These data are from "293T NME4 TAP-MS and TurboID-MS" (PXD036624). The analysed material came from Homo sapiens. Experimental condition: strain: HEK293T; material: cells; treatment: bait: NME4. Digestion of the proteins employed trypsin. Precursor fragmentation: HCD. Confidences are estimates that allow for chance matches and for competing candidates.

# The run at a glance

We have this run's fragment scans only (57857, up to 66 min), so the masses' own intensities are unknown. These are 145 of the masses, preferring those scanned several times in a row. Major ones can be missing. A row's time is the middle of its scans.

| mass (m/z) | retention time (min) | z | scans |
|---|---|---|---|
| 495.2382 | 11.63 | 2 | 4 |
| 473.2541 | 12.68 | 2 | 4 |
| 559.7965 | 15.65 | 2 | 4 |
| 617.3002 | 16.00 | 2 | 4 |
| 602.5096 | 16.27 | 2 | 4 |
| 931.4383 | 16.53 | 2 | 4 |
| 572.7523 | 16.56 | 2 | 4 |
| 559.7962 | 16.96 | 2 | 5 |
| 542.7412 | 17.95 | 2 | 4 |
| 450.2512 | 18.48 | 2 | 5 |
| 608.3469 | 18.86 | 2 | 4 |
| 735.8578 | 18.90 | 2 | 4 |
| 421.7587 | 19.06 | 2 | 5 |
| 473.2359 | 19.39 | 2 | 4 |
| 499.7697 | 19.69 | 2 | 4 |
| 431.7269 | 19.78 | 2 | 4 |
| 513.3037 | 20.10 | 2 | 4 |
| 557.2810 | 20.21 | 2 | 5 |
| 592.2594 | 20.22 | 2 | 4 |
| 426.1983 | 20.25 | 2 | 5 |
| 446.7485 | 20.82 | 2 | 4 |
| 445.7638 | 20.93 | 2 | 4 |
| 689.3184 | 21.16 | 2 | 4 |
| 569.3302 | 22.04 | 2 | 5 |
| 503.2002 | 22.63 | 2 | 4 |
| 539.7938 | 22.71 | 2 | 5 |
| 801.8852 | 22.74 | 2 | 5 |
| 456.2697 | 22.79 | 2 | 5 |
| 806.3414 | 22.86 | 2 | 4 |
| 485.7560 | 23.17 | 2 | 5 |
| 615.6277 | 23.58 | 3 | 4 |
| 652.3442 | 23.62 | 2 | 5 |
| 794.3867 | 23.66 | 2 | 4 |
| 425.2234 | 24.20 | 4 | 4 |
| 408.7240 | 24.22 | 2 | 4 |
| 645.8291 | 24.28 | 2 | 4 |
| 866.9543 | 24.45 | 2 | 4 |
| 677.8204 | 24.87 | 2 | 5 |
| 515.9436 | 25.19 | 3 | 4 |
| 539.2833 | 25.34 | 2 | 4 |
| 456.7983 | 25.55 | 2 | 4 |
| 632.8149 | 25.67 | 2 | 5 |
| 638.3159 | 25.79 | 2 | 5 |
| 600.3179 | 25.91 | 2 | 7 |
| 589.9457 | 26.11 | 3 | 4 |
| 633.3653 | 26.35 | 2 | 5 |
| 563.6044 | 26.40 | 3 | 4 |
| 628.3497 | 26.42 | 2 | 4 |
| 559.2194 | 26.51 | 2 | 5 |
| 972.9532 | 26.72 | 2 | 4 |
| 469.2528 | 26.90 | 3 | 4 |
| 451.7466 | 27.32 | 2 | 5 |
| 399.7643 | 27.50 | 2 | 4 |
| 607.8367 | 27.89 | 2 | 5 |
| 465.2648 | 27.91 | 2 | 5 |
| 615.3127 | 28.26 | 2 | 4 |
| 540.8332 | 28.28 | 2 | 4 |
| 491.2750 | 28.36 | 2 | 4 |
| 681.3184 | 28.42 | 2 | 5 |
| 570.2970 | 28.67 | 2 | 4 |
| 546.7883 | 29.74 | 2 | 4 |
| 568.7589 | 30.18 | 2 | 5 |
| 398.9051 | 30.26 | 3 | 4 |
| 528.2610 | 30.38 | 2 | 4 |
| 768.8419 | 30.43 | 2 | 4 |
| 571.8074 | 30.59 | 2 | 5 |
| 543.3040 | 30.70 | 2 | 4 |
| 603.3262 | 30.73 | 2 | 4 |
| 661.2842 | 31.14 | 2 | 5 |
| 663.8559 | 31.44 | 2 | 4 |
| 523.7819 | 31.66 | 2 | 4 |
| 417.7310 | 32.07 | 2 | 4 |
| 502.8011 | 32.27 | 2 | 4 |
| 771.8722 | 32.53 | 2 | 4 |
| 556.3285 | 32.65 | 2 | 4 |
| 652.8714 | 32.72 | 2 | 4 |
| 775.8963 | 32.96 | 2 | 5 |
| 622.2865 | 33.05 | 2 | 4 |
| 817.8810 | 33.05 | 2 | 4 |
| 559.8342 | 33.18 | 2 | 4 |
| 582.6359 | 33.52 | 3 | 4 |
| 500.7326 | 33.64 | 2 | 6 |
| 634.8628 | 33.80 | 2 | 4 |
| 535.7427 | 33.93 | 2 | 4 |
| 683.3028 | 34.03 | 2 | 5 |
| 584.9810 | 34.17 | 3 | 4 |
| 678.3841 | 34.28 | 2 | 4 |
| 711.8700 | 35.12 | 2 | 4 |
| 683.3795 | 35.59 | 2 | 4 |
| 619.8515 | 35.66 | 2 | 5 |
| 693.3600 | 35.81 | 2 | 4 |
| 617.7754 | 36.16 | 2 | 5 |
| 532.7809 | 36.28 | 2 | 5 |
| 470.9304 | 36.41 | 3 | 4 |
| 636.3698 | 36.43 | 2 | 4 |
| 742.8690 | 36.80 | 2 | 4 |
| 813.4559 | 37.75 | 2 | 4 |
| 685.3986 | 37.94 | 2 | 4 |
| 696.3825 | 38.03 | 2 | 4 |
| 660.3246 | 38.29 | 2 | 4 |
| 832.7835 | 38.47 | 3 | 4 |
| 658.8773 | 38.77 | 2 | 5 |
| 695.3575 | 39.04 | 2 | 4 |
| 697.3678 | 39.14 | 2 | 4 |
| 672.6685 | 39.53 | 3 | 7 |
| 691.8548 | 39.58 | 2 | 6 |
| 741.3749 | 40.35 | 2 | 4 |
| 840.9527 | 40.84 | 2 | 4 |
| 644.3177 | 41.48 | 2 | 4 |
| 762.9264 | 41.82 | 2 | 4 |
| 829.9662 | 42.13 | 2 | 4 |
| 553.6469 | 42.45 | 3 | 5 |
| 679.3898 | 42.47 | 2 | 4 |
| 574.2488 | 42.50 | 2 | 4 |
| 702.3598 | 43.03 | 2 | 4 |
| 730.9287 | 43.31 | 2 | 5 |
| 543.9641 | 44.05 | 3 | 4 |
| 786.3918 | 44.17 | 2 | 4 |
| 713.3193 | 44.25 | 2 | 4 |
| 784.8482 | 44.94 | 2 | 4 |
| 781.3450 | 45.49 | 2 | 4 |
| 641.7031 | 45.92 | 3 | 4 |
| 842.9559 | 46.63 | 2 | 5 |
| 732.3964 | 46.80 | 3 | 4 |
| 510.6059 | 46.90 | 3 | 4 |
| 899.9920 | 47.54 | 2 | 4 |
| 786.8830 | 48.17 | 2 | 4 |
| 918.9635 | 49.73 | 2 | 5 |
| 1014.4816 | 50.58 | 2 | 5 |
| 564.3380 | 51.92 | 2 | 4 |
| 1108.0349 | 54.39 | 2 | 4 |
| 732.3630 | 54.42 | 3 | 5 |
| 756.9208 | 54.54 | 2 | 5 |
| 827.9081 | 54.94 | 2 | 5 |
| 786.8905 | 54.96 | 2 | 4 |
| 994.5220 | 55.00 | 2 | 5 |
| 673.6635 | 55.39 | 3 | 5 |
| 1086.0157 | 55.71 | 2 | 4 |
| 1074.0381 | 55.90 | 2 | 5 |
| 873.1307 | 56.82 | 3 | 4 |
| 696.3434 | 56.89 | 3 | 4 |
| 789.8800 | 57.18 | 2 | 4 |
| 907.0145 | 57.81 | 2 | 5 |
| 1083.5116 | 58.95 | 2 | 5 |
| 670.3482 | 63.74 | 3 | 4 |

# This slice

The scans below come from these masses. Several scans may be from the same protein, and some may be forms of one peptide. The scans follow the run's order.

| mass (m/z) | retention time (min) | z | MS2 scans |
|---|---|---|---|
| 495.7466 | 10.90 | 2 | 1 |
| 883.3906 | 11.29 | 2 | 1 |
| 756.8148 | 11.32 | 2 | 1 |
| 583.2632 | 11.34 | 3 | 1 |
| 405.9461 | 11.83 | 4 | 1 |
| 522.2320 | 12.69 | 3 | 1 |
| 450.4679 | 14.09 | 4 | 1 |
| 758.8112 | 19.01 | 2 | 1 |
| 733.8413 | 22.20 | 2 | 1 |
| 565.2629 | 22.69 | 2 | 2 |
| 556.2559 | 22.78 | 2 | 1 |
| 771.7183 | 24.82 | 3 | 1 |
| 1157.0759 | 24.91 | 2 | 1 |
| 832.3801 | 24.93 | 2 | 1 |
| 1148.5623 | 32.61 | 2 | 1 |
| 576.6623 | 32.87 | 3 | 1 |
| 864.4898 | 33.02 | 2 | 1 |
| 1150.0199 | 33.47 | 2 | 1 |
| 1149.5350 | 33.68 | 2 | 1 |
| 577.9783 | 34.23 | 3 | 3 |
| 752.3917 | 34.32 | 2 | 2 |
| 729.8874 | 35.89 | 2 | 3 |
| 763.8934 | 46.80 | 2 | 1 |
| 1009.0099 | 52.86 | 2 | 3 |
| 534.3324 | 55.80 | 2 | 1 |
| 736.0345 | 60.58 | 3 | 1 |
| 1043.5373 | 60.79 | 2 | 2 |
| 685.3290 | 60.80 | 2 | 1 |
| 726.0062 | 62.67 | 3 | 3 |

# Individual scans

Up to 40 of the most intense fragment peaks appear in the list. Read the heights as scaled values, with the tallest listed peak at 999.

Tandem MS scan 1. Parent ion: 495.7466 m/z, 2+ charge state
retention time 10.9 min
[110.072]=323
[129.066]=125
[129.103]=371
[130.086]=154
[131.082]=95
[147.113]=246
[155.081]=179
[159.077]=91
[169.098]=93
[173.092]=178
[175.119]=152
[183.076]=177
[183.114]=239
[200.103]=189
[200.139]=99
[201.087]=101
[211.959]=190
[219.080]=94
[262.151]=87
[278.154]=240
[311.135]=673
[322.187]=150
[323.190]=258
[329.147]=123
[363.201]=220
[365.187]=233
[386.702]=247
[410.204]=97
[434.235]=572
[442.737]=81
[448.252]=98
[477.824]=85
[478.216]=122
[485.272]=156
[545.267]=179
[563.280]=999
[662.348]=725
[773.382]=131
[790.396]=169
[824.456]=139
Fragment annotation: 175.12 [y1 +R]; 262.15 [y2 +S]; 363.20 [y3 +T]; 434.24 [y4 +A]; 563.28 [y5 +E]; 662.35 [y6 +V]; 790.40 [y7 +Q]; 201.09 [b2 +EA]; 329.15 [b3 +Q]; 545.27 [y5-H2O]; 773.38 [y7-NH3]; 386.70 [y7-H2O^2]; 183.08 [b2-H2O]; 311.14 [b3-H2O]; 410.20 [b4-H2O]; 173.09 [a2]; 200.10 [internal AQ]
Proposed sequence: EAQVEATSR - confident

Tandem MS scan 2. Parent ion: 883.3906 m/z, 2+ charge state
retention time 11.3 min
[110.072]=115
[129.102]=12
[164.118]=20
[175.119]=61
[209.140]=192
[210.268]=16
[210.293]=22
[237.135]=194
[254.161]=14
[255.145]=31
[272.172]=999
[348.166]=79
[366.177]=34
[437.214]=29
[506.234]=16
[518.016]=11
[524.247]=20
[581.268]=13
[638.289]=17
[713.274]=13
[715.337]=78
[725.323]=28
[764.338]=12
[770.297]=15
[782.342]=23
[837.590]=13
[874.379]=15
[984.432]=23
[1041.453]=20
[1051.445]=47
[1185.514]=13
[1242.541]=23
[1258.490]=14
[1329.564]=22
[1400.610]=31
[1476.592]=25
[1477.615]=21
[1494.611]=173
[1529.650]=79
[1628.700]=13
Fragment annotation: 175.12 [y1 +R]; 272.17 [y2 +P]; 715.34 [y7]; 984.43 [y10 +PGD]; 1041.45 [y11 +G]; 1185.51 [y13 +GS]; 1242.54 [y14 +G]; 1329.56 [y15 +S]; 1400.61 [y16 +A]; 1529.65 [y17 +E]; 1628.70 [y18 +V]; 237.14 [b2 +HV]; 366.18 [b3 +E]; 437.21 [b4 +A]; 524.25 [b5 +S]; 581.27 [b6 +G]; 638.29 [b7 +G]; 725.32 [b8 +S]; 782.34 [b9 +G]; 1051.45 [b12 +PGD]; 1494.61 [b17]; 254.16 [y2-H2O]; 255.15 [y2-NH3]; 348.17 [b3-H2O]; 506.23 [b5-H2O]; 764.34 [b9-H2O]; 1476.59 [b17-H2O]; 209.14 [a2]; 874.38 [p-H2O^2]; 110.07 [Imm-H]
Proposed sequence: HVEASGGSGPGDSGPSDPR - confident

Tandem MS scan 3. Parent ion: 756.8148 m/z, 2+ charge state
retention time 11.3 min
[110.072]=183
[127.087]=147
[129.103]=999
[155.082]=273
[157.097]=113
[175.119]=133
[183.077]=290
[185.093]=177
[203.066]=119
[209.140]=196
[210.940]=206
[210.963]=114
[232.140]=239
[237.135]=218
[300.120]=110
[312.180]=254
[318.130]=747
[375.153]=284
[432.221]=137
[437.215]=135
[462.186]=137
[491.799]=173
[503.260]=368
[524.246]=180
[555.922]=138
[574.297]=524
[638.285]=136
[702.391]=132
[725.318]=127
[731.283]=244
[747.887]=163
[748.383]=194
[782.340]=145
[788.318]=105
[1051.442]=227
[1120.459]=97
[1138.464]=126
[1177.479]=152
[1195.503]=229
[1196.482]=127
Relative to scan 2, the neutral mass is about 253.15 Da lighter. The peaks in common include scan 2's b2, b4, b5, b7, b8, b9 and b12. Shifted by that mass: that scan's y7 to 462.19 (y5 here), y10 to 731.28 (y8 here), y11 to 788.32 (y9 here).
Fragment annotation: 318.13 [y3 +PSD]; 375.15 [y4 +G]; 462.19 [y5 +S]; 731.28 [y8 +PGD]; 788.32 [y9 +G]; 237.14 [b2 +HV]; 437.22 [b4 +EA]; 524.25 [b5 +S]; 638.29 [b7 +GG]; 725.32 [b8 +S]; 782.34 [b9 +G]; 1051.44 [b12 +PGD]; 1138.46 [b13 +S]; 1195.50 [b14 +G]; 203.07 [y2-H2O]; 300.12 [y3-H2O]; 1120.46 [b13-H2O]; 1177.48 [b14-H2O]; 209.14 [a2]; 127.09 [internal GP-CO]; 155.08 [internal GP]; 157.10 [internal PS-CO]; 185.09 [internal PS]; 110.07 [Imm-H]
Proposed sequence: HVEASGGSGPGDSGPSD - confident

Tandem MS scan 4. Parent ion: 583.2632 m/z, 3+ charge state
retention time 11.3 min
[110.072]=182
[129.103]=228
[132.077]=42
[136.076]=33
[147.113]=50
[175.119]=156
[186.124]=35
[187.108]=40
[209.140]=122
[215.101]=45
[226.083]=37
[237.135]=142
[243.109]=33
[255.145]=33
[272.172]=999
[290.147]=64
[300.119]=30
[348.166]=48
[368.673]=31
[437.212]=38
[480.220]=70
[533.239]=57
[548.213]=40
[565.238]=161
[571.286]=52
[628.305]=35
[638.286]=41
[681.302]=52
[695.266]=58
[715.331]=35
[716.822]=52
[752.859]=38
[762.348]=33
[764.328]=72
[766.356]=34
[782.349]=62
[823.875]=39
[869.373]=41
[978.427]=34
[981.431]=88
Compared with scan 2, this peptide measures about 18.00 Da lighter. The peaks in common include that scan's b2, b4, b7, b9, y1, y2 and y7.
Fragment annotation: 175.12 [y1 +R]; 272.17 [y2 +P]; 571.29 [y5 +PSD]; 628.31 [y6 +G]; 715.33 [y7 +S]; 869.37 [y9 +GD[-18.0106]]; 237.14 [b2 +HV]; 437.21 [b4 +EA]; 638.29 [b7 +SGG]; 782.35 [b9 +SG]; 681.30 [b16^2]; 255.15 [y2-NH3]; 348.17 [b3-H2O]; 764.33 [b9-H2O]; 209.14 [a2]; 300.12 [internal PSD]; 110.07 [Imm-H]
Proposed sequence: HVEASGGSGPGD[-18.0106]SGPSDPR - probable / HVEASGGSGPGDS[-18.0106]GPSDPR - unlikely
The site of the modification is ambiguous.

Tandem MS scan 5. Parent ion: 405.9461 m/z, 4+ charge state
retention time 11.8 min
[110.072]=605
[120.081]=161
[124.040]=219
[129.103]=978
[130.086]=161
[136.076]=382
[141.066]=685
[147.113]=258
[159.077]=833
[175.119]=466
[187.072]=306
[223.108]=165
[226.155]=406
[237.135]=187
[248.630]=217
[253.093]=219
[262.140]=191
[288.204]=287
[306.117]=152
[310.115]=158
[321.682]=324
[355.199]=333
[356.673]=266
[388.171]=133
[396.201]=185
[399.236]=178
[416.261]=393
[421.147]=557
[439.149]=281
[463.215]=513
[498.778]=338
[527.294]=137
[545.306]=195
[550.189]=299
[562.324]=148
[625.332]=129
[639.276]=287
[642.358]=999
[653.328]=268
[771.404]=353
Fragment annotation: 175.12 [y1 +R]; 288.20 [y2 +L]; 416.26 [y3 +Q]; 545.31 [y4 +E]; 642.36 [y5 +P]; 321.68 [y5^2]; 771.40 [y6 +E]; 498.78 [y8^2 +PK]; 653.33 [y11^2 +GHD]; 187.07 [b2 +GE]; 399.24 [y3-NH3]; 527.29 [y4-H2O]; 625.33 [y5-NH3]; 159.08 [a2]; 226.16 [internal PK]; 253.09 [internal HD]; 310.12 [internal GHD]; 355.20 [internal PKE]; 110.07 [Imm-H]
Proposed sequence: GEEGHDPKEPEQLR - confident

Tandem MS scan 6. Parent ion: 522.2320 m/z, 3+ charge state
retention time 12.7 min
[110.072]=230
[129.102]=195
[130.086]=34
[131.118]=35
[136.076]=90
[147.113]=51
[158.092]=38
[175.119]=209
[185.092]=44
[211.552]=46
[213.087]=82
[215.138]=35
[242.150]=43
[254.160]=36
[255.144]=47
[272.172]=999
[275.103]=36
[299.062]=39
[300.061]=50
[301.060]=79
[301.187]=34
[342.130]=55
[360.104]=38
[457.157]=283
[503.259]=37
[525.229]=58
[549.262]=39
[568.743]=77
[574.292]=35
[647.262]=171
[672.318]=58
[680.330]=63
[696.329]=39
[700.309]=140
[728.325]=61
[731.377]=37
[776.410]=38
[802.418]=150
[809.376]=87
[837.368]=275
Fragment annotation: 175.12 [y1 +R]; 272.17 [y2 +P]; 728.33 [y6]; 700.31 [b6]; 837.37 [b7 +H]; 525.23 [b9^2 +PD]; 647.26 [b11^2 +ED]; 158.09 [y1-NH3]; 254.16 [y2-H2O]; 255.14 [y2-NH3]; 672.32 [a6]; 809.38 [a7]; 185.09 [internal PD-CO]; 213.09 [internal PD]; 342.13 [internal PDE]; 360.10 [internal DED]; 457.16 [internal PDED]; 110.07 [Imm-H]
Proposed sequence: [+42.0106]-DSRPMAHPDEDPR - unlikely

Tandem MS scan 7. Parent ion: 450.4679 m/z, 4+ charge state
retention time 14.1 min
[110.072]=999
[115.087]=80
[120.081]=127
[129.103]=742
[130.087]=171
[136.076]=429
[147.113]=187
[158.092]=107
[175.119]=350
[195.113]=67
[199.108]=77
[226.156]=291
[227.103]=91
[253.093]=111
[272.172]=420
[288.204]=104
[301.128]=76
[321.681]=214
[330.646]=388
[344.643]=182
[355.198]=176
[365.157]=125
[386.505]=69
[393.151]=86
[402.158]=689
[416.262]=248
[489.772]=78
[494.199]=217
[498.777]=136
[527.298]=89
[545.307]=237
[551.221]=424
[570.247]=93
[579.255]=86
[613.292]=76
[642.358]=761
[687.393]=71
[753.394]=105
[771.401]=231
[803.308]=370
Relative to scan 5, this peptide measures about 178.09 Da heavier. The peaks in common include that scan's y1, y2, y3, y4, y5, y5^2, y6 and y8^2. Shifted by that mass: scan 5's b2 to 365.16 (b3 here).
Fragment annotation: 175.12 [y1 +R]; 288.20 [y2 +L]; 416.26 [y3 +Q]; 545.31 [y4 +E]; 642.36 [y5 +P]; 321.68 [y5^2]; 771.40 [y6 +E]; 498.78 [y8^2 +PK]; 365.16 [b3 +RGE[+21.9819]]; 494.20 [b4 +E]; 551.22 [b5 +G]; 344.64 [b6^2 +H]; 803.31 [b7 +D]; 402.16 [b7^2]; 579.26 [b10^2 +PKE]; 386.51 [b10^3]; 158.09 [y1-NH3]; 527.30 [y4-H2O]; 753.39 [y6-H2O]; 489.77 [y8-H2O^2]; 393.15 [b7-H2O^2]; 570.25 [b10-H2O^2]; 199.11 [internal EP-CO]; 226.16 [internal PK]; 227.10 [internal EP]; 253.09 [internal HD]; 355.20 [internal PKE]; 110.07 [Imm-H]
Proposed sequence: RGEEGHDPKEPEQLR + a sodium ion in place of a proton (+21.982 Da) (site open) - probable

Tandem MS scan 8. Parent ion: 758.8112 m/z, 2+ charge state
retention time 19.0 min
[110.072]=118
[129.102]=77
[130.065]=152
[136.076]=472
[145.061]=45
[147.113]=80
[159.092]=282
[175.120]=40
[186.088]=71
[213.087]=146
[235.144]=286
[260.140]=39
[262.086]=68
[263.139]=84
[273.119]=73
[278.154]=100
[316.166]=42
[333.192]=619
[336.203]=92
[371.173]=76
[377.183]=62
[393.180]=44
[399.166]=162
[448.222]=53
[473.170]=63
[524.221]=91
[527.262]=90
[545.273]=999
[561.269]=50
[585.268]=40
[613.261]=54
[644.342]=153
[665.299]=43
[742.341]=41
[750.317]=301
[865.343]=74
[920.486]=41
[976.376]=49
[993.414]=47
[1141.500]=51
Fragment annotation: 147.11 [y1 +K]; 278.15 [y2 +M]; 393.18 [y3 +D]; 750.32 [y6 +PEM]; 865.34 [y7 +D]; 263.14 [b2 +YV]; 377.18 [b3 +N]; 524.22 [b4 +M[+15.9949]]; 129.10 [y1-H2O]; 976.38 [b8-NH3]; 235.14 [a2]; 473.17 [internal DPEM]; 136.08 [Imm-Y]
Proposed sequence: YVNM[+15.9949]QDPEMDMK - confident

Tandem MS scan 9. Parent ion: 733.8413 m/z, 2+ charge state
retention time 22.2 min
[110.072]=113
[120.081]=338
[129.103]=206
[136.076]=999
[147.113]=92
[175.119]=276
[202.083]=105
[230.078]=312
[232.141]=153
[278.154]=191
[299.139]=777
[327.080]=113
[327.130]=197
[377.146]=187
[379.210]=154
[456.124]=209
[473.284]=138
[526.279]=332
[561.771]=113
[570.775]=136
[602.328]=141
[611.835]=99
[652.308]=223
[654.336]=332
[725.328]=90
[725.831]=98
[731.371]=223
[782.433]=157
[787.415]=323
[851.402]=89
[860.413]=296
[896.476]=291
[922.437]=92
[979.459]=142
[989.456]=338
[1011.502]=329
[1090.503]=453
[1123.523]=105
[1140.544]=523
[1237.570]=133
Fragment annotation: 175.12 [y1 +R]; 232.14 [y2 +G]; 379.21 [y3 +F]; 526.28 [y4 +F]; 654.34 [y5 +Q]; 782.43 [y6 +K]; 896.48 [y7 +N]; 1011.50 [y8 +D]; 1140.54 [y9 +E]; 570.78 [y9^2]; 652.31 [y10^2 +Y]; 1123.52 [y9-NH3]; 561.77 [y9-H2O^2]; 299.14 [a2]; 725.33 [p-NH3^2]; 120.08 [Imm-F]; 136.08 [Imm-Y]; 725.83 [p-NH3^2 13C]
Proposed sequence: YYEDNKQFFGR - confident
Further peaks fit a co-eluting peptide: NDFTEEEEAQVR (2+, m/z 733.83): 230.08 [b2]; 377.15 [b3]; 473.28 [y4]; 602.33 [y5]; 731.37 [y6]; 860.41 [y7]; 989.46 [y8]; 1090.50 [y9]; 1237.57 [y10]

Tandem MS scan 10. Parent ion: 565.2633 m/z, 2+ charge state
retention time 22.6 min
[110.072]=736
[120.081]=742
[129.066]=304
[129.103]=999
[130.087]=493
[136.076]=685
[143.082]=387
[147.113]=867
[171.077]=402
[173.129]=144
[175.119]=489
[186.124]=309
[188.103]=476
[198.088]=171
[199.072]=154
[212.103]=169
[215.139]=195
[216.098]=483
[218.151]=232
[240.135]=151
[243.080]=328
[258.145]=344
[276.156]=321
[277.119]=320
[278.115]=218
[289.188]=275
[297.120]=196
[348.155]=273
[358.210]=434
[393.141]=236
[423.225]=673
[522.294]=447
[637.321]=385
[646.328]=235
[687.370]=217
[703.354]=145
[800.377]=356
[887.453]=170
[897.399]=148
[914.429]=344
Fragment annotation: 147.11 [y1 +K]; 276.16 [y2 +E]; 423.23 [y3 +F]; 522.29 [y4 +V]; 637.32 [y5 +D]; 914.43 [y7 +NY]; 216.10 [b2 +NT]; 129.10 [y1-H2O]; 130.09 [y1-NH3]; 258.15 [y2-H2O]; 897.40 [y7-NH3]; 198.09 [b2-H2O]; 199.07 [b2-NH3]; 188.10 [a2]; 277.12 [internal FE]; 278.12 [internal NY]; 393.14 [internal NYD]; 120.08 [Imm-F]; 136.08 [Imm-Y]
Proposed sequence: NTNYDVFEK - confident

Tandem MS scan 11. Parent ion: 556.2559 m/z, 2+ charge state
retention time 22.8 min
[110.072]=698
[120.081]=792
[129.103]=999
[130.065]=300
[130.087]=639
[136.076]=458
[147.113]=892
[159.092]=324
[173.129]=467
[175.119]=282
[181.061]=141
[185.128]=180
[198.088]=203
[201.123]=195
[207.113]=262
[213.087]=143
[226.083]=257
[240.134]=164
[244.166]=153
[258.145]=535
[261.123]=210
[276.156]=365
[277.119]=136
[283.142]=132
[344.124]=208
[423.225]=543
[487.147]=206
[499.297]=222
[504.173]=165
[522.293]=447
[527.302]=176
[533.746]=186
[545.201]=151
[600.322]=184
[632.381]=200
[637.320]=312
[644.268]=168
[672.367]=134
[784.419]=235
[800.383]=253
Compared with scan 10, the neutral mass is about 18.01 Da lighter. The peaks in common include that scan's y1, y2, y3, y4 and y5. Moved by the same mass: that scan's b2 to 198.09.
Fragment annotation: 147.11 [y1 +K]; 276.16 [y2 +E]; 423.23 [y3 +F]; 522.29 [y4 +V]; 637.32 [y5 +D]; 800.38 [y6 +Y]; 198.09 [b2 +NT[-18.0106]]; 129.10 [y1-H2O]; 130.09 [y1-NH3]; 258.15 [y2-H2O]; 181.06 [b2-NH3]; 277.12 [internal FE]; 120.08 [Imm-F]; 136.08 [Imm-Y]
Proposed sequence: NT[-18.0106]NYDVFEK - probable

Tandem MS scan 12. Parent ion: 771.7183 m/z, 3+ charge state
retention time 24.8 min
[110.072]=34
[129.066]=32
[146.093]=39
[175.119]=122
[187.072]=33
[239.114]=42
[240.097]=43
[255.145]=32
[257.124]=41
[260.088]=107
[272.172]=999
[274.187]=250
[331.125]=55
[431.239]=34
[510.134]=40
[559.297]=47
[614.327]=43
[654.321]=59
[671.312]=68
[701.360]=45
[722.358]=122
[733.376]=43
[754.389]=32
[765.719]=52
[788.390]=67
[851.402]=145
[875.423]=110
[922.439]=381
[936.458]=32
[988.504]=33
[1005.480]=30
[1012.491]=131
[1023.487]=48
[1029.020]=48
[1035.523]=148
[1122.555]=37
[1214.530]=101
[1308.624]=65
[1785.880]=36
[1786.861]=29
Fragment annotation: 175.12 [y1 +R]; 272.17 [y2 +P]; 614.33 [y6]; 701.36 [y7 +S]; 788.39 [y8 +S]; 875.42 [y9 +S]; 988.50 [y10 +L]; 1029.02 [y21^2]; 257.12 [b2 +QQ]; 255.15 [y2-NH3]; 239.11 [b2-H2O]; 240.10 [b2-NH3]; 671.31 [b6-NH3]; 936.46 [b9-NH3]; 1023.49 [b10-NH3]; 1122.56 [b11-NH3]; 1308.62 [b13-NH3]; 654.32 [b13-H2O^2]; 1012.49 [b21-H2O^2]; 765.72 [p-H2O^3]; 187.07 [internal GE]
Proposed sequence: QQTSSRPPASVGELSSSGLGDPR - probable

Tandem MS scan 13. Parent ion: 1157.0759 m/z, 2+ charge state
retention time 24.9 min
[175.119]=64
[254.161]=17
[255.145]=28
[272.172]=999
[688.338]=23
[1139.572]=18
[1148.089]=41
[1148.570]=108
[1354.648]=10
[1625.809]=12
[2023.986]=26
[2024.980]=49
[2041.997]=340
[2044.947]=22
Fragment annotation: 175.12 [y1 +R]; 272.17 [y2 +P]; 1625.81 [y17]; 688.34 [b6]; 1139.57 [b11]; 2042.00 [b21]; 254.16 [y2-H2O]; 255.15 [y2-NH3]; 2023.99 [b21-H2O]; 1148.57 [p-NH3^2]; 2024.98 [b21-H2O 13C]
Proposed sequence: QQTSSRPPASVGELSSSGLGDPR - possible

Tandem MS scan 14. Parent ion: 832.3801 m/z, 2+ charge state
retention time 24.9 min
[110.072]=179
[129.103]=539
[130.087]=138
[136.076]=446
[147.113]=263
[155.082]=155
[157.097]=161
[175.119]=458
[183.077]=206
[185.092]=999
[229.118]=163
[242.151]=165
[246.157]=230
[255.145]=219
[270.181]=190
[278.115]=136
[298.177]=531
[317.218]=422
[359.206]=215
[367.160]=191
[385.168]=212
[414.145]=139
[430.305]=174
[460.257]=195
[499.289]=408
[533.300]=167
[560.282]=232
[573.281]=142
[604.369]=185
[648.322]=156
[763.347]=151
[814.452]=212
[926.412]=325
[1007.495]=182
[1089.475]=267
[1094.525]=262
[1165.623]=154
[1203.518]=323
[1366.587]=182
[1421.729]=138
Fragment annotation: 147.11 [y1 +K]; 648.32 [y5]; 763.35 [y6 +D]; 926.41 [y7 +Y]; 1089.48 [y8 +Y]; 1203.52 [y9 +N]; 1366.59 [y10 +Y]; 185.09 [b2 +[+26.0157]-TG]; 298.18 [b3 +L]; 129.10 [y1-H2O]; 130.09 [y1-NH3]; 157.10 [a2]; 270.18 [a3]; 278.12 [internal YN]; 136.08 [Imm-Y]
Proposed sequence: [+26.0157]-TGLYNYYDDEKEK - likely

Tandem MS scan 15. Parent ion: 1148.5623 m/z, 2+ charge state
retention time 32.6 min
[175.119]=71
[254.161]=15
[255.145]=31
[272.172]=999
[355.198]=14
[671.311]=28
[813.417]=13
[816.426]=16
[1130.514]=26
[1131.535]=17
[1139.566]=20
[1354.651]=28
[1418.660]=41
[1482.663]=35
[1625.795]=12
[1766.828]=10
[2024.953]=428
Fragment annotation: 175.12 [y1 +R]; 272.17 [y2 +P]; 813.42 [y17^2]; 671.31 [b6]; 2024.95 [b21]; 254.16 [y2-H2O]; 255.15 [y2-NH3]; 1139.57 [p-H2O^2]; 355.20 [internal PASV]
Proposed sequence: Q[-17.0265]QTSSRPPASVGELSSSGLGDPR - unlikely / QQ[-17.0265]TSSRPPASVGELSSSGLGDPR - unlikely
The site of the modification is ambiguous.

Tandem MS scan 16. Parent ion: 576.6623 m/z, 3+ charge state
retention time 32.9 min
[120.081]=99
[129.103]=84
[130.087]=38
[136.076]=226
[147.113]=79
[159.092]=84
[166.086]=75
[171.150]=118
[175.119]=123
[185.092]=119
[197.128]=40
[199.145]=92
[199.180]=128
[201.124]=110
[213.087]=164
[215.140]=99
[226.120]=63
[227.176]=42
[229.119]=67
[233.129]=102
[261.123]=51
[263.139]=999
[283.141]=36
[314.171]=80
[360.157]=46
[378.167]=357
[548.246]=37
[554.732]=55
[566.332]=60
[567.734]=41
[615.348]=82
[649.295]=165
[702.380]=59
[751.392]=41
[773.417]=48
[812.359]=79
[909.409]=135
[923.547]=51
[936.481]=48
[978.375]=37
Fragment annotation: 147.11 [y1 +K]; 615.35 [y5]; 702.38 [y6 +S]; 773.42 [y7 +A]; 936.48 [y8 +Y]; 227.18 [b2 +LL]; 129.10 [y1-H2O]; 130.09 [y1-NH3]; 199.18 [a2]; 136.08 [Imm-Y]
Proposed sequence: LLPQGLAVYASPENKK - probable

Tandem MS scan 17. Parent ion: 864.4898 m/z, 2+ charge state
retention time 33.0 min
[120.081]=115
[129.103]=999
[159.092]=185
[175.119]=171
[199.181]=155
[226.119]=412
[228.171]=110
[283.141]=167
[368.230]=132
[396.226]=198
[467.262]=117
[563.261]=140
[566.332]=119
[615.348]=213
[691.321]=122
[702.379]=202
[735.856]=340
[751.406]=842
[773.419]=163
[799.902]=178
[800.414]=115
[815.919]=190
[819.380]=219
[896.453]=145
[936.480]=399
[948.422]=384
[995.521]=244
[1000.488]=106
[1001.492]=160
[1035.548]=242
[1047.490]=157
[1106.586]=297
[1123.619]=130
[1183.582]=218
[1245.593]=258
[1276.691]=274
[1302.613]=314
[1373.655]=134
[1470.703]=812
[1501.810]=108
Same neutral mass as scan 16, at another charge and at about the same time. Shared peaks include that scan's y5, y6, y7 and y8.
Fragment annotation: 615.35 [y5]; 702.38 [y6 +S]; 773.42 [y7 +A]; 936.48 [y8 +Y]; 1035.55 [y9 +V]; 1106.59 [y10 +A]; 1276.69 [y12 +GL]; 1501.81 [y14 +PQ]; 751.41 [y14^2]; 129.10 [y1-H2O]; 199.18 [a2]; 283.14 [internal PQG]; 396.23 [internal LPQG]; 467.26 [internal PQGLA]; 566.33 [internal PQGLAV]
Proposed sequence: LLPQGLAVYASPENKK - confident

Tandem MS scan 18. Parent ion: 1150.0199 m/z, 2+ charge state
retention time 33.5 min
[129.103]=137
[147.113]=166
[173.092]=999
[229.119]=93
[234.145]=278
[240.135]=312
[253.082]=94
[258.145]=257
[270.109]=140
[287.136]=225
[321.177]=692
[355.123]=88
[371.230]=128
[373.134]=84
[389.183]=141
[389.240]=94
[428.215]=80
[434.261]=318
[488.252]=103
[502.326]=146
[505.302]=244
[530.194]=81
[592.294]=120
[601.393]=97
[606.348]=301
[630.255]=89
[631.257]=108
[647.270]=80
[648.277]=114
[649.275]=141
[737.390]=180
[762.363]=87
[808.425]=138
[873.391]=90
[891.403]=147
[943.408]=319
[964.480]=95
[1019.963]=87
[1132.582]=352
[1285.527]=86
Fragment annotation: 147.11 [y1 +K]; 592.29 [y5]; 1019.96 [y18^2]; 649.28 [b6]; 129.10 [y1-H2O]; 258.15 [y2-NH3]
Proposed sequence: FLGSDEEDKDSLQ[+0.9840]ELSTEQK - possible / FLGSDEEDKDSLQELSTEQK as its M+1 isotope - unlikely
The 1 Da shift has two readings: isotope or deamidation.

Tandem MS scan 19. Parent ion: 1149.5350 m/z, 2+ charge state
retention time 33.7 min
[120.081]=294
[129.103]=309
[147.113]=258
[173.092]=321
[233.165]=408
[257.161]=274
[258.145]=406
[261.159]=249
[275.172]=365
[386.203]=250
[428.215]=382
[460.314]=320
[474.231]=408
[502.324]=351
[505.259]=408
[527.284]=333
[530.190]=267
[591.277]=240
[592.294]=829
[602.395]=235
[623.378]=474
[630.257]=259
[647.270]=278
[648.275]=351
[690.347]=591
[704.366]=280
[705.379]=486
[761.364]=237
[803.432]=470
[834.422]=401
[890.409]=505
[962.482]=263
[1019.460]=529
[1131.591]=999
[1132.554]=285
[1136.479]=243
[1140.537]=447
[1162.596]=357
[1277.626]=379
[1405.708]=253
Fragment annotation: 147.11 [y1 +K]; 275.17 [y2 +Q]; 505.26 [y4 +TE]; 592.29 [y5 +S]; 705.38 [y6 +L]; 834.42 [y7 +E]; 962.48 [y8 +Q]; 1162.60 [y10 +SL]; 1277.63 [y11 +D]; 1405.71 [y12 +K]; 1019.46 [y18^2]; 261.16 [b2 +FL]; 1136.48 [b10]; 129.10 [y1-H2O]; 257.16 [y2-H2O]; 258.15 [y2-NH3]; 386.20 [y3-H2O]; 233.17 [a2]; 1140.54 [p-H2O^2]; 120.08 [Imm-F]
Proposed sequence: FLGSDEEDKDSLQELSTEQK - confident

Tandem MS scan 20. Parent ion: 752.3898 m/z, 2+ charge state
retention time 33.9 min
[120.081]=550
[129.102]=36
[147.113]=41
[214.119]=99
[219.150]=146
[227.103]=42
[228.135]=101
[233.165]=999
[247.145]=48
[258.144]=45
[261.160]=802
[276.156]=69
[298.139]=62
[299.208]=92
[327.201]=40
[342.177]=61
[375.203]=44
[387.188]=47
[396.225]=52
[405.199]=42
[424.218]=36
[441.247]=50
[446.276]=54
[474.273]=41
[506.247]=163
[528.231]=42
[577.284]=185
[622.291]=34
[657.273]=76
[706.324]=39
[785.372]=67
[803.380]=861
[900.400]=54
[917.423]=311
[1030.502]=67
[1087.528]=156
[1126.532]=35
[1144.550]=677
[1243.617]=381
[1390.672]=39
Fragment annotation: 147.11 [y1 +K]; 276.16 [y2 +E]; 405.20 [y3 +E]; 506.25 [y4 +T]; 577.28 [y5 +A]; 706.32 [y6 +E]; 803.38 [y7 +P]; 917.42 [y8 +N]; 1030.50 [y9 +L]; 1087.53 [y10 +G]; 1144.55 [y11 +G]; 1243.62 [y12 +V]; 261.16 [b2 +IF]; 474.27 [b5 +VGG]; 129.10 [y1-H2O]; 258.14 [y2-H2O]; 387.19 [y3-H2O]; 785.37 [y7-H2O]; 900.40 [y8-NH3]; 1126.53 [y11-H2O]; 233.17 [a2]; 446.28 [a5]; 214.12 [internal VGG]; 219.15 [internal FV-CO]; 227.10 [internal PE]; 228.14 [internal LN]; 247.15 [internal FV]; 298.14 [internal PEA]; 327.20 [internal VGGL]; 342.18 [internal GGLN]; 528.23 [internal PEATE]; 657.27 [internal PEATEE]; 120.08 [Imm-F]
Proposed sequence: IFVGGLNPEATEEK - confident

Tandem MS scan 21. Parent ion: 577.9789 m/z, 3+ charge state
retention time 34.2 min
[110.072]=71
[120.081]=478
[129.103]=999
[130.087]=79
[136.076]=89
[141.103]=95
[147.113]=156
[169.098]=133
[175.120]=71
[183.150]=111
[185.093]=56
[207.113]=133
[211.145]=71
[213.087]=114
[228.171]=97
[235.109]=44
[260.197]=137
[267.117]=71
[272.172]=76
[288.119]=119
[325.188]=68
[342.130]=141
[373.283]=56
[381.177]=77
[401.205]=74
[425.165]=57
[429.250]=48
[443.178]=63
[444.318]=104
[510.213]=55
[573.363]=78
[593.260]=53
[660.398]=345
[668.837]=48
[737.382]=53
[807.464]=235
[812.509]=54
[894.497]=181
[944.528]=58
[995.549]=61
Fragment annotation: 147.11 [y1 +K]; 260.20 [y2 +L]; 373.28 [y3 +L]; 444.32 [y4 +A]; 573.36 [y5 +E]; 660.40 [y6 +S]; 807.46 [y7 +F]; 894.50 [y8 +S]; 995.55 [y9 +T]; 668.84 [y12^2 +PDE]; 228.17 [b2 +VK]; 737.38 [b7]; 129.10 [y1-H2O]; 130.09 [y1-NH3]; 211.15 [b2-NH3]; 141.10 [internal PA-CO]; 169.10 [internal PA]; 185.09 [internal PD-CO]; 207.11 [internal SF-CO]; 213.09 [internal PD]; 235.11 [internal SF]; 288.12 [internal SEA]; 342.13 [internal PDE]; 381.18 [internal PAPD]; 401.21 [internal SEAL]; 443.18 [internal PDET]; 120.08 [Imm-F]
Proposed sequence: VKPAPDETSFSEALLK - confident

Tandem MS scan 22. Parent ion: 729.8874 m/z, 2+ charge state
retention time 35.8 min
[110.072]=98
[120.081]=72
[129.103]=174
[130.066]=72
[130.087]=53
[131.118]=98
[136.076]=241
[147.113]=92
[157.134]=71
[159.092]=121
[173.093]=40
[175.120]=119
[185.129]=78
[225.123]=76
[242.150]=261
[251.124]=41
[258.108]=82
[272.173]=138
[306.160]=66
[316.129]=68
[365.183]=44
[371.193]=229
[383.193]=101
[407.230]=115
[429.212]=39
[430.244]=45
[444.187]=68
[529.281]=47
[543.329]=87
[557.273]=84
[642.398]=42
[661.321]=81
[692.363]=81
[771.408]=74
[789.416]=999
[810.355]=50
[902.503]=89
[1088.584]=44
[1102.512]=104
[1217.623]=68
Fragment annotation: 147.11 [y1 +K]; 407.23 [y3 +PY]; 692.36 [y6 +PST]; 789.42 [y7 +P]; 902.50 [y8 +I]; 1088.58 [y9 +W]; 1217.62 [y10 +E]; 242.15 [b2 +IQ]; 371.19 [b3 +E]; 557.27 [b4 +W]; 129.10 [y1-H2O]; 130.09 [y1-NH3]; 771.41 [y7-H2O]; 225.12 [b2-NH3]; 529.28 [a4]; 258.11 [internal QE]; 316.13 [internal EW]; 383.19 [internal PPST]; 429.21 [internal EWI]; 444.19 [internal QEW]; 136.08 [Imm-Y]; 159.09 [Imm-W]
Proposed sequence: IQEWIPPSTPYK - confident

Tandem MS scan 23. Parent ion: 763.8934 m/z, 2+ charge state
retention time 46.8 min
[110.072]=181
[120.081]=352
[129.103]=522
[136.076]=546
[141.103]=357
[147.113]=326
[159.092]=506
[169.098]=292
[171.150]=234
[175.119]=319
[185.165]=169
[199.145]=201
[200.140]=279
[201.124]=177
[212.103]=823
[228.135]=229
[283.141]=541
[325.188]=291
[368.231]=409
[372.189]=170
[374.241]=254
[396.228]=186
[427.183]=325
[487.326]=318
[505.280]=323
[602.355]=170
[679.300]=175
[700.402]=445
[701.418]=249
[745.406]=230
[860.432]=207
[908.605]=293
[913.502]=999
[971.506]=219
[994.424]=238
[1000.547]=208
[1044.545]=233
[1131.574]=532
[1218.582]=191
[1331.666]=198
Fragment annotation: 147.11 [y1 +K]; 374.24 [y3 +NL]; 487.33 [y4 +L]; 602.36 [y5 +D]; 701.42 [y6 +V]; 913.50 [y8 +PD]; 1044.55 [y9 +M]; 1131.57 [y10 +S]; 169.10 [b2 +AP]; 283.14 [b3 +N]; 396.23 [b4 +I]; 129.10 [y1-H2O]; 141.10 [a2]; 368.23 [a4]; 325.19 [internal PNI]; 427.18 [internal PDVD]
Proposed sequence: APNISMPDVDLNLK - probable

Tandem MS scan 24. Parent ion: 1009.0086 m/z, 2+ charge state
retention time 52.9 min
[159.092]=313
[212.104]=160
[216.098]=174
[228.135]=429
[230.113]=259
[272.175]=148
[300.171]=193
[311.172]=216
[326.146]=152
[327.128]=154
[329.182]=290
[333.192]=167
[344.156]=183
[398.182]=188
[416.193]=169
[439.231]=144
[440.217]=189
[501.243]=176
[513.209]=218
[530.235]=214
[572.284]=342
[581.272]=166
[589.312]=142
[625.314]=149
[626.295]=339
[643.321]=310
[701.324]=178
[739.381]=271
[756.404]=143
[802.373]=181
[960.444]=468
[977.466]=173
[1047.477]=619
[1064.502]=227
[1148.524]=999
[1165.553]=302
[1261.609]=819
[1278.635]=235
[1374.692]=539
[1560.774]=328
Fragment annotation: nothing assigned
Proposed sequence: unassigned

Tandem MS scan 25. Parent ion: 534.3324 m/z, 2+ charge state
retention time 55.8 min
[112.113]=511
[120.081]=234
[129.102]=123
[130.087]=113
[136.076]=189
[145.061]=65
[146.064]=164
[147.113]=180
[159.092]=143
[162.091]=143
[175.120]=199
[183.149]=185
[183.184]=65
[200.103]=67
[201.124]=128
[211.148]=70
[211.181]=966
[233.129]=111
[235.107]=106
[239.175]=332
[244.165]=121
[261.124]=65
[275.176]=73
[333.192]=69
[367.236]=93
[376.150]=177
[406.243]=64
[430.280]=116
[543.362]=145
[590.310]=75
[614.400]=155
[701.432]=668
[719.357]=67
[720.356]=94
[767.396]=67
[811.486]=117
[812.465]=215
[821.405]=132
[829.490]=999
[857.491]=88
Fragment annotation: 175.12 [y1 +R]; 430.28 [y4 +AAI]; 543.36 [y5 +L]; 614.40 [y6 +A]; 701.43 [y7 +S]; 829.49 [y8 +Q]; 239.18 [b2 +[+26.0157]-VL]; 367.24 [b3 +Q]; 811.49 [y8-H2O]; 812.47 [y8-NH3]; 406.24 [y8-H2O^2]; 211.18 [a2]
Proposed sequence: [+26.0157]-VLQSALAAIR - likely

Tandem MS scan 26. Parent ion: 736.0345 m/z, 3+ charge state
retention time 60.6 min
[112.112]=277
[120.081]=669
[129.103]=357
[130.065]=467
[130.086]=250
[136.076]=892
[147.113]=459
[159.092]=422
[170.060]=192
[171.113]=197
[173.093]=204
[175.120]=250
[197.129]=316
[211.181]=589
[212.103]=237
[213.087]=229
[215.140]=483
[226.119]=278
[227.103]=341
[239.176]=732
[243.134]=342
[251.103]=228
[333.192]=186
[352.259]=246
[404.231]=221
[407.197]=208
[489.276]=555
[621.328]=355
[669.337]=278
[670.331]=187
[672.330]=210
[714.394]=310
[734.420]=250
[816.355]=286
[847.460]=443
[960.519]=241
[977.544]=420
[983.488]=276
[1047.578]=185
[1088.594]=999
Fragment annotation: 147.11 [y1 +K]; 407.20 [y3 +ME]; 621.33 [y5 +TL]; 734.42 [y6 +I]; 1047.58 [y9 +AEL]; 816.36 [b7]; 129.10 [y1-H2O]; 130.09 [y1-NH3]; 212.10 [b2-H2O]; 213.09 [b2-NH3]; 136.08 [Imm-Y]
Proposed sequence: QTNPPDYLTEAELITLMEK - probable

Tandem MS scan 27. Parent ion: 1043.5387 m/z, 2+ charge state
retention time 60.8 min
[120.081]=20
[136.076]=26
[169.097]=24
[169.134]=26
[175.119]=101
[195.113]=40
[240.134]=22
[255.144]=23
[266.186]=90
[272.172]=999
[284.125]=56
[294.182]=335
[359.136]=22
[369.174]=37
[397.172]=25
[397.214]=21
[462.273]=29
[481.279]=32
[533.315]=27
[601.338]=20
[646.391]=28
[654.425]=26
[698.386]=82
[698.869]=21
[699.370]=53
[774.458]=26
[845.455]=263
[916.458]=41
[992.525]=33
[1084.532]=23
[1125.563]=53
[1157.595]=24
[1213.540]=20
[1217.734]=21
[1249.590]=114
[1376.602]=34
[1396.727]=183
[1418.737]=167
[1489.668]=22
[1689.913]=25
Fragment annotation: 175.12 [y1 +R]; 272.17 [y2 +P]; 601.34 [y5 +TLD]; 698.39 [y6 +P]; 916.46 [y8 +SM]; 1157.60 [y10 +LQ]; 1396.73 [y13 +PAA]; 698.87 [y13^2]; 1689.91 [y16 +PPV]; 845.46 [y16^2]; 397.17 [b4]; 255.14 [y2-NH3]; 169.10 [internal PA]; 195.11 [internal PP]; 240.13 [internal PAA]; 294.18 [internal VPP]; 462.27 [internal PPVPA]; 481.28 [internal PAALQ]
Proposed sequence: [-17.0265]-QDAVPPVPAALQSMPTLDPR - probable

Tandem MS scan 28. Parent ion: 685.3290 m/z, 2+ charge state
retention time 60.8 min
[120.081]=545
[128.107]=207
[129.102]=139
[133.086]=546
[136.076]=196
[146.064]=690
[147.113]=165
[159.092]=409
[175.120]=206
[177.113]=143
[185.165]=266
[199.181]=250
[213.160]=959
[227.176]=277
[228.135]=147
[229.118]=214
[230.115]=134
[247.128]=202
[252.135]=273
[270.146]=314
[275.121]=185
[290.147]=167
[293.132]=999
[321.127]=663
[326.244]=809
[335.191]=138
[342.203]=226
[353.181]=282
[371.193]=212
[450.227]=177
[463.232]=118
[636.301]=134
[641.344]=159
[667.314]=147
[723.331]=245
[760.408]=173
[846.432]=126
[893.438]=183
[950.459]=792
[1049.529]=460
Fragment annotation: 147.11 [y1 +K]; 335.19 [y3 +TS]; 636.30 [y5 +WD]; 723.33 [y6 +S]; 893.44 [y8 +GL]; 950.46 [y9 +G]; 1049.53 [y10 +V]; 321.13 [b2 +[+42.0106]-MF]; 129.10 [y1-H2O]; 146.06 [a1]; 293.13 [a2]; 228.14 [internal GGL]; 120.08 [Imm-F]; 159.09 [Imm-W]
Proposed sequence: [+42.0106]-MFVGGLSWDTSK - likely

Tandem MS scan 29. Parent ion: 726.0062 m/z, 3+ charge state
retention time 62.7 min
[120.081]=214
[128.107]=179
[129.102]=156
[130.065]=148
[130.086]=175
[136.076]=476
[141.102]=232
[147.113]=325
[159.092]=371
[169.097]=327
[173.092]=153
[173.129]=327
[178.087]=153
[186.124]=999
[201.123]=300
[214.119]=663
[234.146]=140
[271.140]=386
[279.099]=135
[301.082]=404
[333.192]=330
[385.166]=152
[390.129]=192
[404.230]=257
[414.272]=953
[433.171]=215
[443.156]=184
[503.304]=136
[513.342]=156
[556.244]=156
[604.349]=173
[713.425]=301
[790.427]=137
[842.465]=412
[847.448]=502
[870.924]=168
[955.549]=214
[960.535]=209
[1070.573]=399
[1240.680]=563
Fragment annotation: 147.11 [y1 +K]; 333.19 [y2 +W]; 404.23 [y3 +A]; 503.30 [y4 +V]; 604.35 [y5 +T]; 790.43 [y6 +W]; 847.45 [y7 +G]; 960.54 [y8 +L]; 301.08 [b2 +YD[+21.9819]]; 129.10 [y1-H2O]; 130.09 [y1-NH3]; 136.08 [Imm-Y]; 159.09 [Imm-W]
Proposed sequence: YDSAPATDGSGTALGWTVAWK, carrying a sodium ion in place of a proton (+21.982 Da) at an undetermined site - possible

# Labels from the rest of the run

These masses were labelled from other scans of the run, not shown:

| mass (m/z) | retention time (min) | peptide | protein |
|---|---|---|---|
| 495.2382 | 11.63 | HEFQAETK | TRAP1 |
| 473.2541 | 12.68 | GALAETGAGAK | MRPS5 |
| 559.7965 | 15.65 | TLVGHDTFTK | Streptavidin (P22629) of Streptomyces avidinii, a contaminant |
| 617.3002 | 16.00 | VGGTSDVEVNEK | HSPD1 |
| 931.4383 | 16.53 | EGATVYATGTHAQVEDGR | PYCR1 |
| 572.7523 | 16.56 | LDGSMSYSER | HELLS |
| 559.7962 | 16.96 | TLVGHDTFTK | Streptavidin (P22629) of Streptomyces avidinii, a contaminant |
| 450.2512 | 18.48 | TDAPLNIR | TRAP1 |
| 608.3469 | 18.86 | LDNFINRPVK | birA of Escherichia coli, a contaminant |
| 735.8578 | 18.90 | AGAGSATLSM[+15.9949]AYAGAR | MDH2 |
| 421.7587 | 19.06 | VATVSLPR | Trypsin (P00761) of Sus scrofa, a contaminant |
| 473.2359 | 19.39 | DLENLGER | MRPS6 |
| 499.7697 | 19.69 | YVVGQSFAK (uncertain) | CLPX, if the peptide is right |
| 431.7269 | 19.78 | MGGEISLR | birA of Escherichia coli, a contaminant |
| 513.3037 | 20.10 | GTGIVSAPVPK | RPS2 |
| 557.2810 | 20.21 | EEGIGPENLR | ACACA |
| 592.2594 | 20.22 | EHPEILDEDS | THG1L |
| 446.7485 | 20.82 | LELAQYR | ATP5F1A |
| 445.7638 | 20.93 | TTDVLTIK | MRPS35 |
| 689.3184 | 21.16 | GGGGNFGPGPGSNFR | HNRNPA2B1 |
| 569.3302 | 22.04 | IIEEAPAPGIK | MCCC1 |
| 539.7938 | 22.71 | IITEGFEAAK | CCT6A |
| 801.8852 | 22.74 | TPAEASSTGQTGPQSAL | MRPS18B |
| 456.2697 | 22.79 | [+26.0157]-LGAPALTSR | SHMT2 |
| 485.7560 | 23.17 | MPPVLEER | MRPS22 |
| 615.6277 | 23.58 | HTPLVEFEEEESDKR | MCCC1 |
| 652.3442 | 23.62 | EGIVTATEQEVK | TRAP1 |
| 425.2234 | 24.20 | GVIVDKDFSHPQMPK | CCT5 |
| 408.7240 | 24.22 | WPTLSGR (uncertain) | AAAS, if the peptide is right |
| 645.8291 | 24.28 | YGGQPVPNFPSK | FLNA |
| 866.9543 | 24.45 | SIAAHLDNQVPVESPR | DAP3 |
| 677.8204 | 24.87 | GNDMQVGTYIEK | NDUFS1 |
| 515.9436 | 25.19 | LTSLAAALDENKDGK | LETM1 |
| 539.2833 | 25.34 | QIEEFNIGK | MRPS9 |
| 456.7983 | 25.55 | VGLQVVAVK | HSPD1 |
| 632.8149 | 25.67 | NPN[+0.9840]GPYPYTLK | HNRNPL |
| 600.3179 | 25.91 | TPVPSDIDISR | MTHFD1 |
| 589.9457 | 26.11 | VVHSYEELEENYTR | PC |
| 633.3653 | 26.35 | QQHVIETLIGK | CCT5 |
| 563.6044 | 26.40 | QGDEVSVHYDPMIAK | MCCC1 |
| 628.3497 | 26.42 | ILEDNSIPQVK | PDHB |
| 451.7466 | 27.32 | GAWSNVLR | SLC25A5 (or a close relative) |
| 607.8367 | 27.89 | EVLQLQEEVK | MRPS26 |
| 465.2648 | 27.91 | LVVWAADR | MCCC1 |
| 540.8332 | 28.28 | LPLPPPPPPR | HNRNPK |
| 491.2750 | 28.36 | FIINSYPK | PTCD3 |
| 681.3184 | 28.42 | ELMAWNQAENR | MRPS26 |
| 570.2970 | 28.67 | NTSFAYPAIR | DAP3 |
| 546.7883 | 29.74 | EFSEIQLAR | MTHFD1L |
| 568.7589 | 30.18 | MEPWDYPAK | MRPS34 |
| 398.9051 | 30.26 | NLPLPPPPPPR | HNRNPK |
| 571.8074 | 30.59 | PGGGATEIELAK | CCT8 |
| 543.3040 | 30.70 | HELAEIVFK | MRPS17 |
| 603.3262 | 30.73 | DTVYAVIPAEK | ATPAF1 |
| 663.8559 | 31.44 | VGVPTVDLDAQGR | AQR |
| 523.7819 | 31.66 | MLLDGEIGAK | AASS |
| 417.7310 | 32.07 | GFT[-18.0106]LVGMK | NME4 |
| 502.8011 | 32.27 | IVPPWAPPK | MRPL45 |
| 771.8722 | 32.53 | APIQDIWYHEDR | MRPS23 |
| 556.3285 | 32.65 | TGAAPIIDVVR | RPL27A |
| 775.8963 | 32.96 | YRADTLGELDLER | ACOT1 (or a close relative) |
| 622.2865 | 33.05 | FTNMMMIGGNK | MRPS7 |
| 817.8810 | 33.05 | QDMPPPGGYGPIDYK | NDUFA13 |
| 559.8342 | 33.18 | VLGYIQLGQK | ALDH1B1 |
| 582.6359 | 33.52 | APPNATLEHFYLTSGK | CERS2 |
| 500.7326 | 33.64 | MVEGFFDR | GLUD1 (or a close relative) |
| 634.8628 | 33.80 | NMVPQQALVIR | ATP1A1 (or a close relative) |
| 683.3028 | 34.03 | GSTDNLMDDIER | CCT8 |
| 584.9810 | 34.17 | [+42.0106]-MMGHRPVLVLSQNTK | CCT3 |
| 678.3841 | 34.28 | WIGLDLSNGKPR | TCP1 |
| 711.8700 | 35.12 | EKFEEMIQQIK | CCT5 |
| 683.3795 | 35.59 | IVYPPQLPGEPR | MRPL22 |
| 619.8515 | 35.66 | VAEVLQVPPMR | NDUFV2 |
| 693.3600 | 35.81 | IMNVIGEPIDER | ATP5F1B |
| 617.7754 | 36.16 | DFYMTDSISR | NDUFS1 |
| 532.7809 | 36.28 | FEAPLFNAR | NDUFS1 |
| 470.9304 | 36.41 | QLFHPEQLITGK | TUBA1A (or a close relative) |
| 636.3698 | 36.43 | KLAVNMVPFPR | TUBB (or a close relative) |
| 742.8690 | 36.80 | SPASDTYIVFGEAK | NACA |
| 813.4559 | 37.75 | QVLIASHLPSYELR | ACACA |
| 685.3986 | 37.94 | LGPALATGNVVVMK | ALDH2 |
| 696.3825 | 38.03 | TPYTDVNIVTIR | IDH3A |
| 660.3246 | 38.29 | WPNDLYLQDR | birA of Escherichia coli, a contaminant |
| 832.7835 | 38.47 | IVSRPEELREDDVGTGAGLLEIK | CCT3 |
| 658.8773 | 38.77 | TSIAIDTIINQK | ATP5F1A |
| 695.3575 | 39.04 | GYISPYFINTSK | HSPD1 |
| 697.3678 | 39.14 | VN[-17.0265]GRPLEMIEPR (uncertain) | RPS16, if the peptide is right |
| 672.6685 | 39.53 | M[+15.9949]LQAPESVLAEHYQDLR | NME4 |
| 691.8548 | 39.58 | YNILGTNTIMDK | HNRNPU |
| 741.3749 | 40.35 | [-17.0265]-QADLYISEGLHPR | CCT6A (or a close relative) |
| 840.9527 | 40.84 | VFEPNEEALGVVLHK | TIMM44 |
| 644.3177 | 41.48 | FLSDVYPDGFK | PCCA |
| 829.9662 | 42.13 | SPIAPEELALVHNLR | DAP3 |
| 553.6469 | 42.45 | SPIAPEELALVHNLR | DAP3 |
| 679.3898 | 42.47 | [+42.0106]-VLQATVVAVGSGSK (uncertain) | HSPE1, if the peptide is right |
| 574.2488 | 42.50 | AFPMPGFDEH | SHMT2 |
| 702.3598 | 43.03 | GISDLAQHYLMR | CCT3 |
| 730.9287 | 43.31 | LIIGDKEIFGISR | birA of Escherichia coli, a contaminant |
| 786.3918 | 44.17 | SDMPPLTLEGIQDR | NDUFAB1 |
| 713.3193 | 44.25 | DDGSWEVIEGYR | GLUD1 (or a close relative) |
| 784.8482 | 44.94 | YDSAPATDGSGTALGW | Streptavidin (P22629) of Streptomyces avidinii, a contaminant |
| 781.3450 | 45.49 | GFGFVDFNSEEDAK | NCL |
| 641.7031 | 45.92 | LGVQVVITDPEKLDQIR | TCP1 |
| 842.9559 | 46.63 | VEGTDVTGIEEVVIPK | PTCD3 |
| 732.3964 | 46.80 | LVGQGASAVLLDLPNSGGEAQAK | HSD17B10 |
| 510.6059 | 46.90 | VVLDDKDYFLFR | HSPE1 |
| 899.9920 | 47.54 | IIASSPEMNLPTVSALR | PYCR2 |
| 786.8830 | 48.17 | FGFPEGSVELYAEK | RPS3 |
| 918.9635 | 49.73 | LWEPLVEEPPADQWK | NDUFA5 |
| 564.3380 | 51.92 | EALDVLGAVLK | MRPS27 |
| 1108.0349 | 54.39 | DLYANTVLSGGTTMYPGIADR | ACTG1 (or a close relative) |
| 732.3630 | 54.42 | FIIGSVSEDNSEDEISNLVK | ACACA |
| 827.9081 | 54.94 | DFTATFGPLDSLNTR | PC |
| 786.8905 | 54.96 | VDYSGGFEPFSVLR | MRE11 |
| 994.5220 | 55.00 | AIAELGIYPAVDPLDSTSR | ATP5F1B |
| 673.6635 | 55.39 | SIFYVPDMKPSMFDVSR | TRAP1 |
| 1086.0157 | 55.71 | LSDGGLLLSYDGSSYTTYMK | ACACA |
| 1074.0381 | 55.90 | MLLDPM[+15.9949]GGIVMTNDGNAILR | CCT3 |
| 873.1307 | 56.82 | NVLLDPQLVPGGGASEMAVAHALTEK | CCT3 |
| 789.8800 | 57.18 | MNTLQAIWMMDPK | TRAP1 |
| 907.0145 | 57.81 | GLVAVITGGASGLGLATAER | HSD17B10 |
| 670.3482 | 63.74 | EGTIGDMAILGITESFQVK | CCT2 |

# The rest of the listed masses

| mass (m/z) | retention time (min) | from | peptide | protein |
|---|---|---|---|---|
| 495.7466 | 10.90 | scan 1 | EAQVEATSR | TOP3B |
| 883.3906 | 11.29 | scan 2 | HVEASGGSGPGDSGPSDPR | ZC3H4 |
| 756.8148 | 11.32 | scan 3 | HVEASGGSGPGDSGPSD | ZC3H4 |
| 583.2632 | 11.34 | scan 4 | HVEASGGSGPGD[-18.0106]SGPSDPR (site uncertain) | ZC3H4 |
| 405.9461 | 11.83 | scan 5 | GEEGHDPKEPEQLR | HNRNPA3 |
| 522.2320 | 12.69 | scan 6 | [+42.0106]-DSRPMAHPDEDPR (only a guess) | ABRAXAS2, if the peptide is right |
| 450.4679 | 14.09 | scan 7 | RGEEGHDPKEPEQLR, carrying a sodium ion in place of a proton (+21.982 Da) at an undetermined site | HNRNPA3 |
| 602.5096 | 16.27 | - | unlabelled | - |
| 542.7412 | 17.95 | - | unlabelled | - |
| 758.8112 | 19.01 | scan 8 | YVNM[+15.9949]QDPEMDMK | NDUFS8 |
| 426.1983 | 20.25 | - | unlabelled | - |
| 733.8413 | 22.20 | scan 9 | YYEDNKQFFGR | NDUFA12 |
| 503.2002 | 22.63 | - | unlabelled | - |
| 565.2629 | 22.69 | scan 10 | NTNYDVFEK | MRPS15 |
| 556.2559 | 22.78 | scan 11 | NT[-18.0106]NYDVFEK | MRPS15 |
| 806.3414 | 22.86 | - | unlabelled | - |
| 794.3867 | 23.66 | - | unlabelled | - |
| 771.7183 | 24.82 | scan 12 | QQTSSRPPASVGELSSSGLGDPR | ZC3H4 |
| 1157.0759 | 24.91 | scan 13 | QQTSSRPPASVGELSSSGLGDPR (uncertain) | ZC3H4, if the peptide is right |
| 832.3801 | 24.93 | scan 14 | [+26.0157]-TGLYNYYDDEKEK (uncertain) | SERPINH1, if the peptide is right |
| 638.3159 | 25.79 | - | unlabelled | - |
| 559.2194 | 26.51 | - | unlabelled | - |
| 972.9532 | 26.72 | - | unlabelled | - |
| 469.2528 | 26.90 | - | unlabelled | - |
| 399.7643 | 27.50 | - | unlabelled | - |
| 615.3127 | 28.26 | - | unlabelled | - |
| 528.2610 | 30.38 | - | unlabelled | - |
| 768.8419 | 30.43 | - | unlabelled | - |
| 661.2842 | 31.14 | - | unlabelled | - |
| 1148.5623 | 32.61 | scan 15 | Q[-17.0265]QTSSRPPASVGELSSSGLGDPR (only a guess) | ZC3H4, if the peptide is right |
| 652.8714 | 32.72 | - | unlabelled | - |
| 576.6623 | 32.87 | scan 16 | LLPQGLAVYASPENKK | MRPL9 |
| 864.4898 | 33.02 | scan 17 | LLPQGLAVYASPENKK | MRPL9 |
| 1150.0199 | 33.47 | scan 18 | FLGSDEEDKDSLQ[+0.9840]ELSTEQK (only a guess) | NUP88, if the peptide is right |
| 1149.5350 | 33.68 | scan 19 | FLGSDEEDKDSLQELSTEQK | NUP88 |
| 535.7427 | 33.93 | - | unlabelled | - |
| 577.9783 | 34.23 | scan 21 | VKPAPDETSFSEALLK | ILF2 |
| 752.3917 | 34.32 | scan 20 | IFVGGLNPEATEEK | a variant or close relative of HNRNPAB |
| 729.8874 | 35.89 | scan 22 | IQEWIPPSTPYK | NDUFA12 |
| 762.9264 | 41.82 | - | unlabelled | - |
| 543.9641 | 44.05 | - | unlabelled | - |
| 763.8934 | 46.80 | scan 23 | APNISMPDVDLNLK | AHNAK |
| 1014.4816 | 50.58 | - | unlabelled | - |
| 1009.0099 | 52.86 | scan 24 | unlabelled | - |
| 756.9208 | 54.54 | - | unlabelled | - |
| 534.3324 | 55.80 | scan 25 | [+26.0157]-VLQSALAAIR (uncertain) | ILF2, if the peptide is right |
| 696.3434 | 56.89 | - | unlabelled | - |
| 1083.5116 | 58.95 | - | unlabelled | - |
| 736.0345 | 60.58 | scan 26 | QTNPPDYLTEAELITLMEK | TOP3B |
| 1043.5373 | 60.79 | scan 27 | [-17.0265]-QDAVPPVPAALQSMPTLDPR | ZC3H4 |
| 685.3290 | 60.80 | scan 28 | [+42.0106]-MFVGGLSWDTSK (uncertain) | HNRNPAB, if the peptide is right |
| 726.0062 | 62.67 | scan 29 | YDSAPATDGSGTALGWTVAWK plus a sodium ion in place of a proton (+21.982 Da), site not determined (only a guess) | Streptavidin (P22629) of Streptomyces avidinii, a contaminant, if the peptide is right |

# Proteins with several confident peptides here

- Scans 1 and 26: 2 peptides of DNA topoisomerase 3-beta-1 (TOP3B, O95985). These scans cover residues 282-290 and 487-505 of its 862 residues.
- Scans 2, 3, 4, 12 and 27: 4 peptides of Zinc finger CCCH domain-containing protein 4 (ZC3H4, Q9UPT8). These scans cover residues 826-848, 873-891 and 992-1011 of its 1303 residues. Scans 13 and 15 may belong here too.
- Scans 5 and 7: 2 peptides of Heterogeneous nuclear ribonucleoprotein A3 (HNRNPA3, P51991). These scans cover residues 21-35 of its 378 residues.
- Scans 9 and 22: 2 peptides of NADH dehydrogenase [ubiquinone] 1 alpha subcomplex subunit 12 (NDUFA12, Q9UI09). These scans cover residues 48-58 and 134-145 of its 145 residues.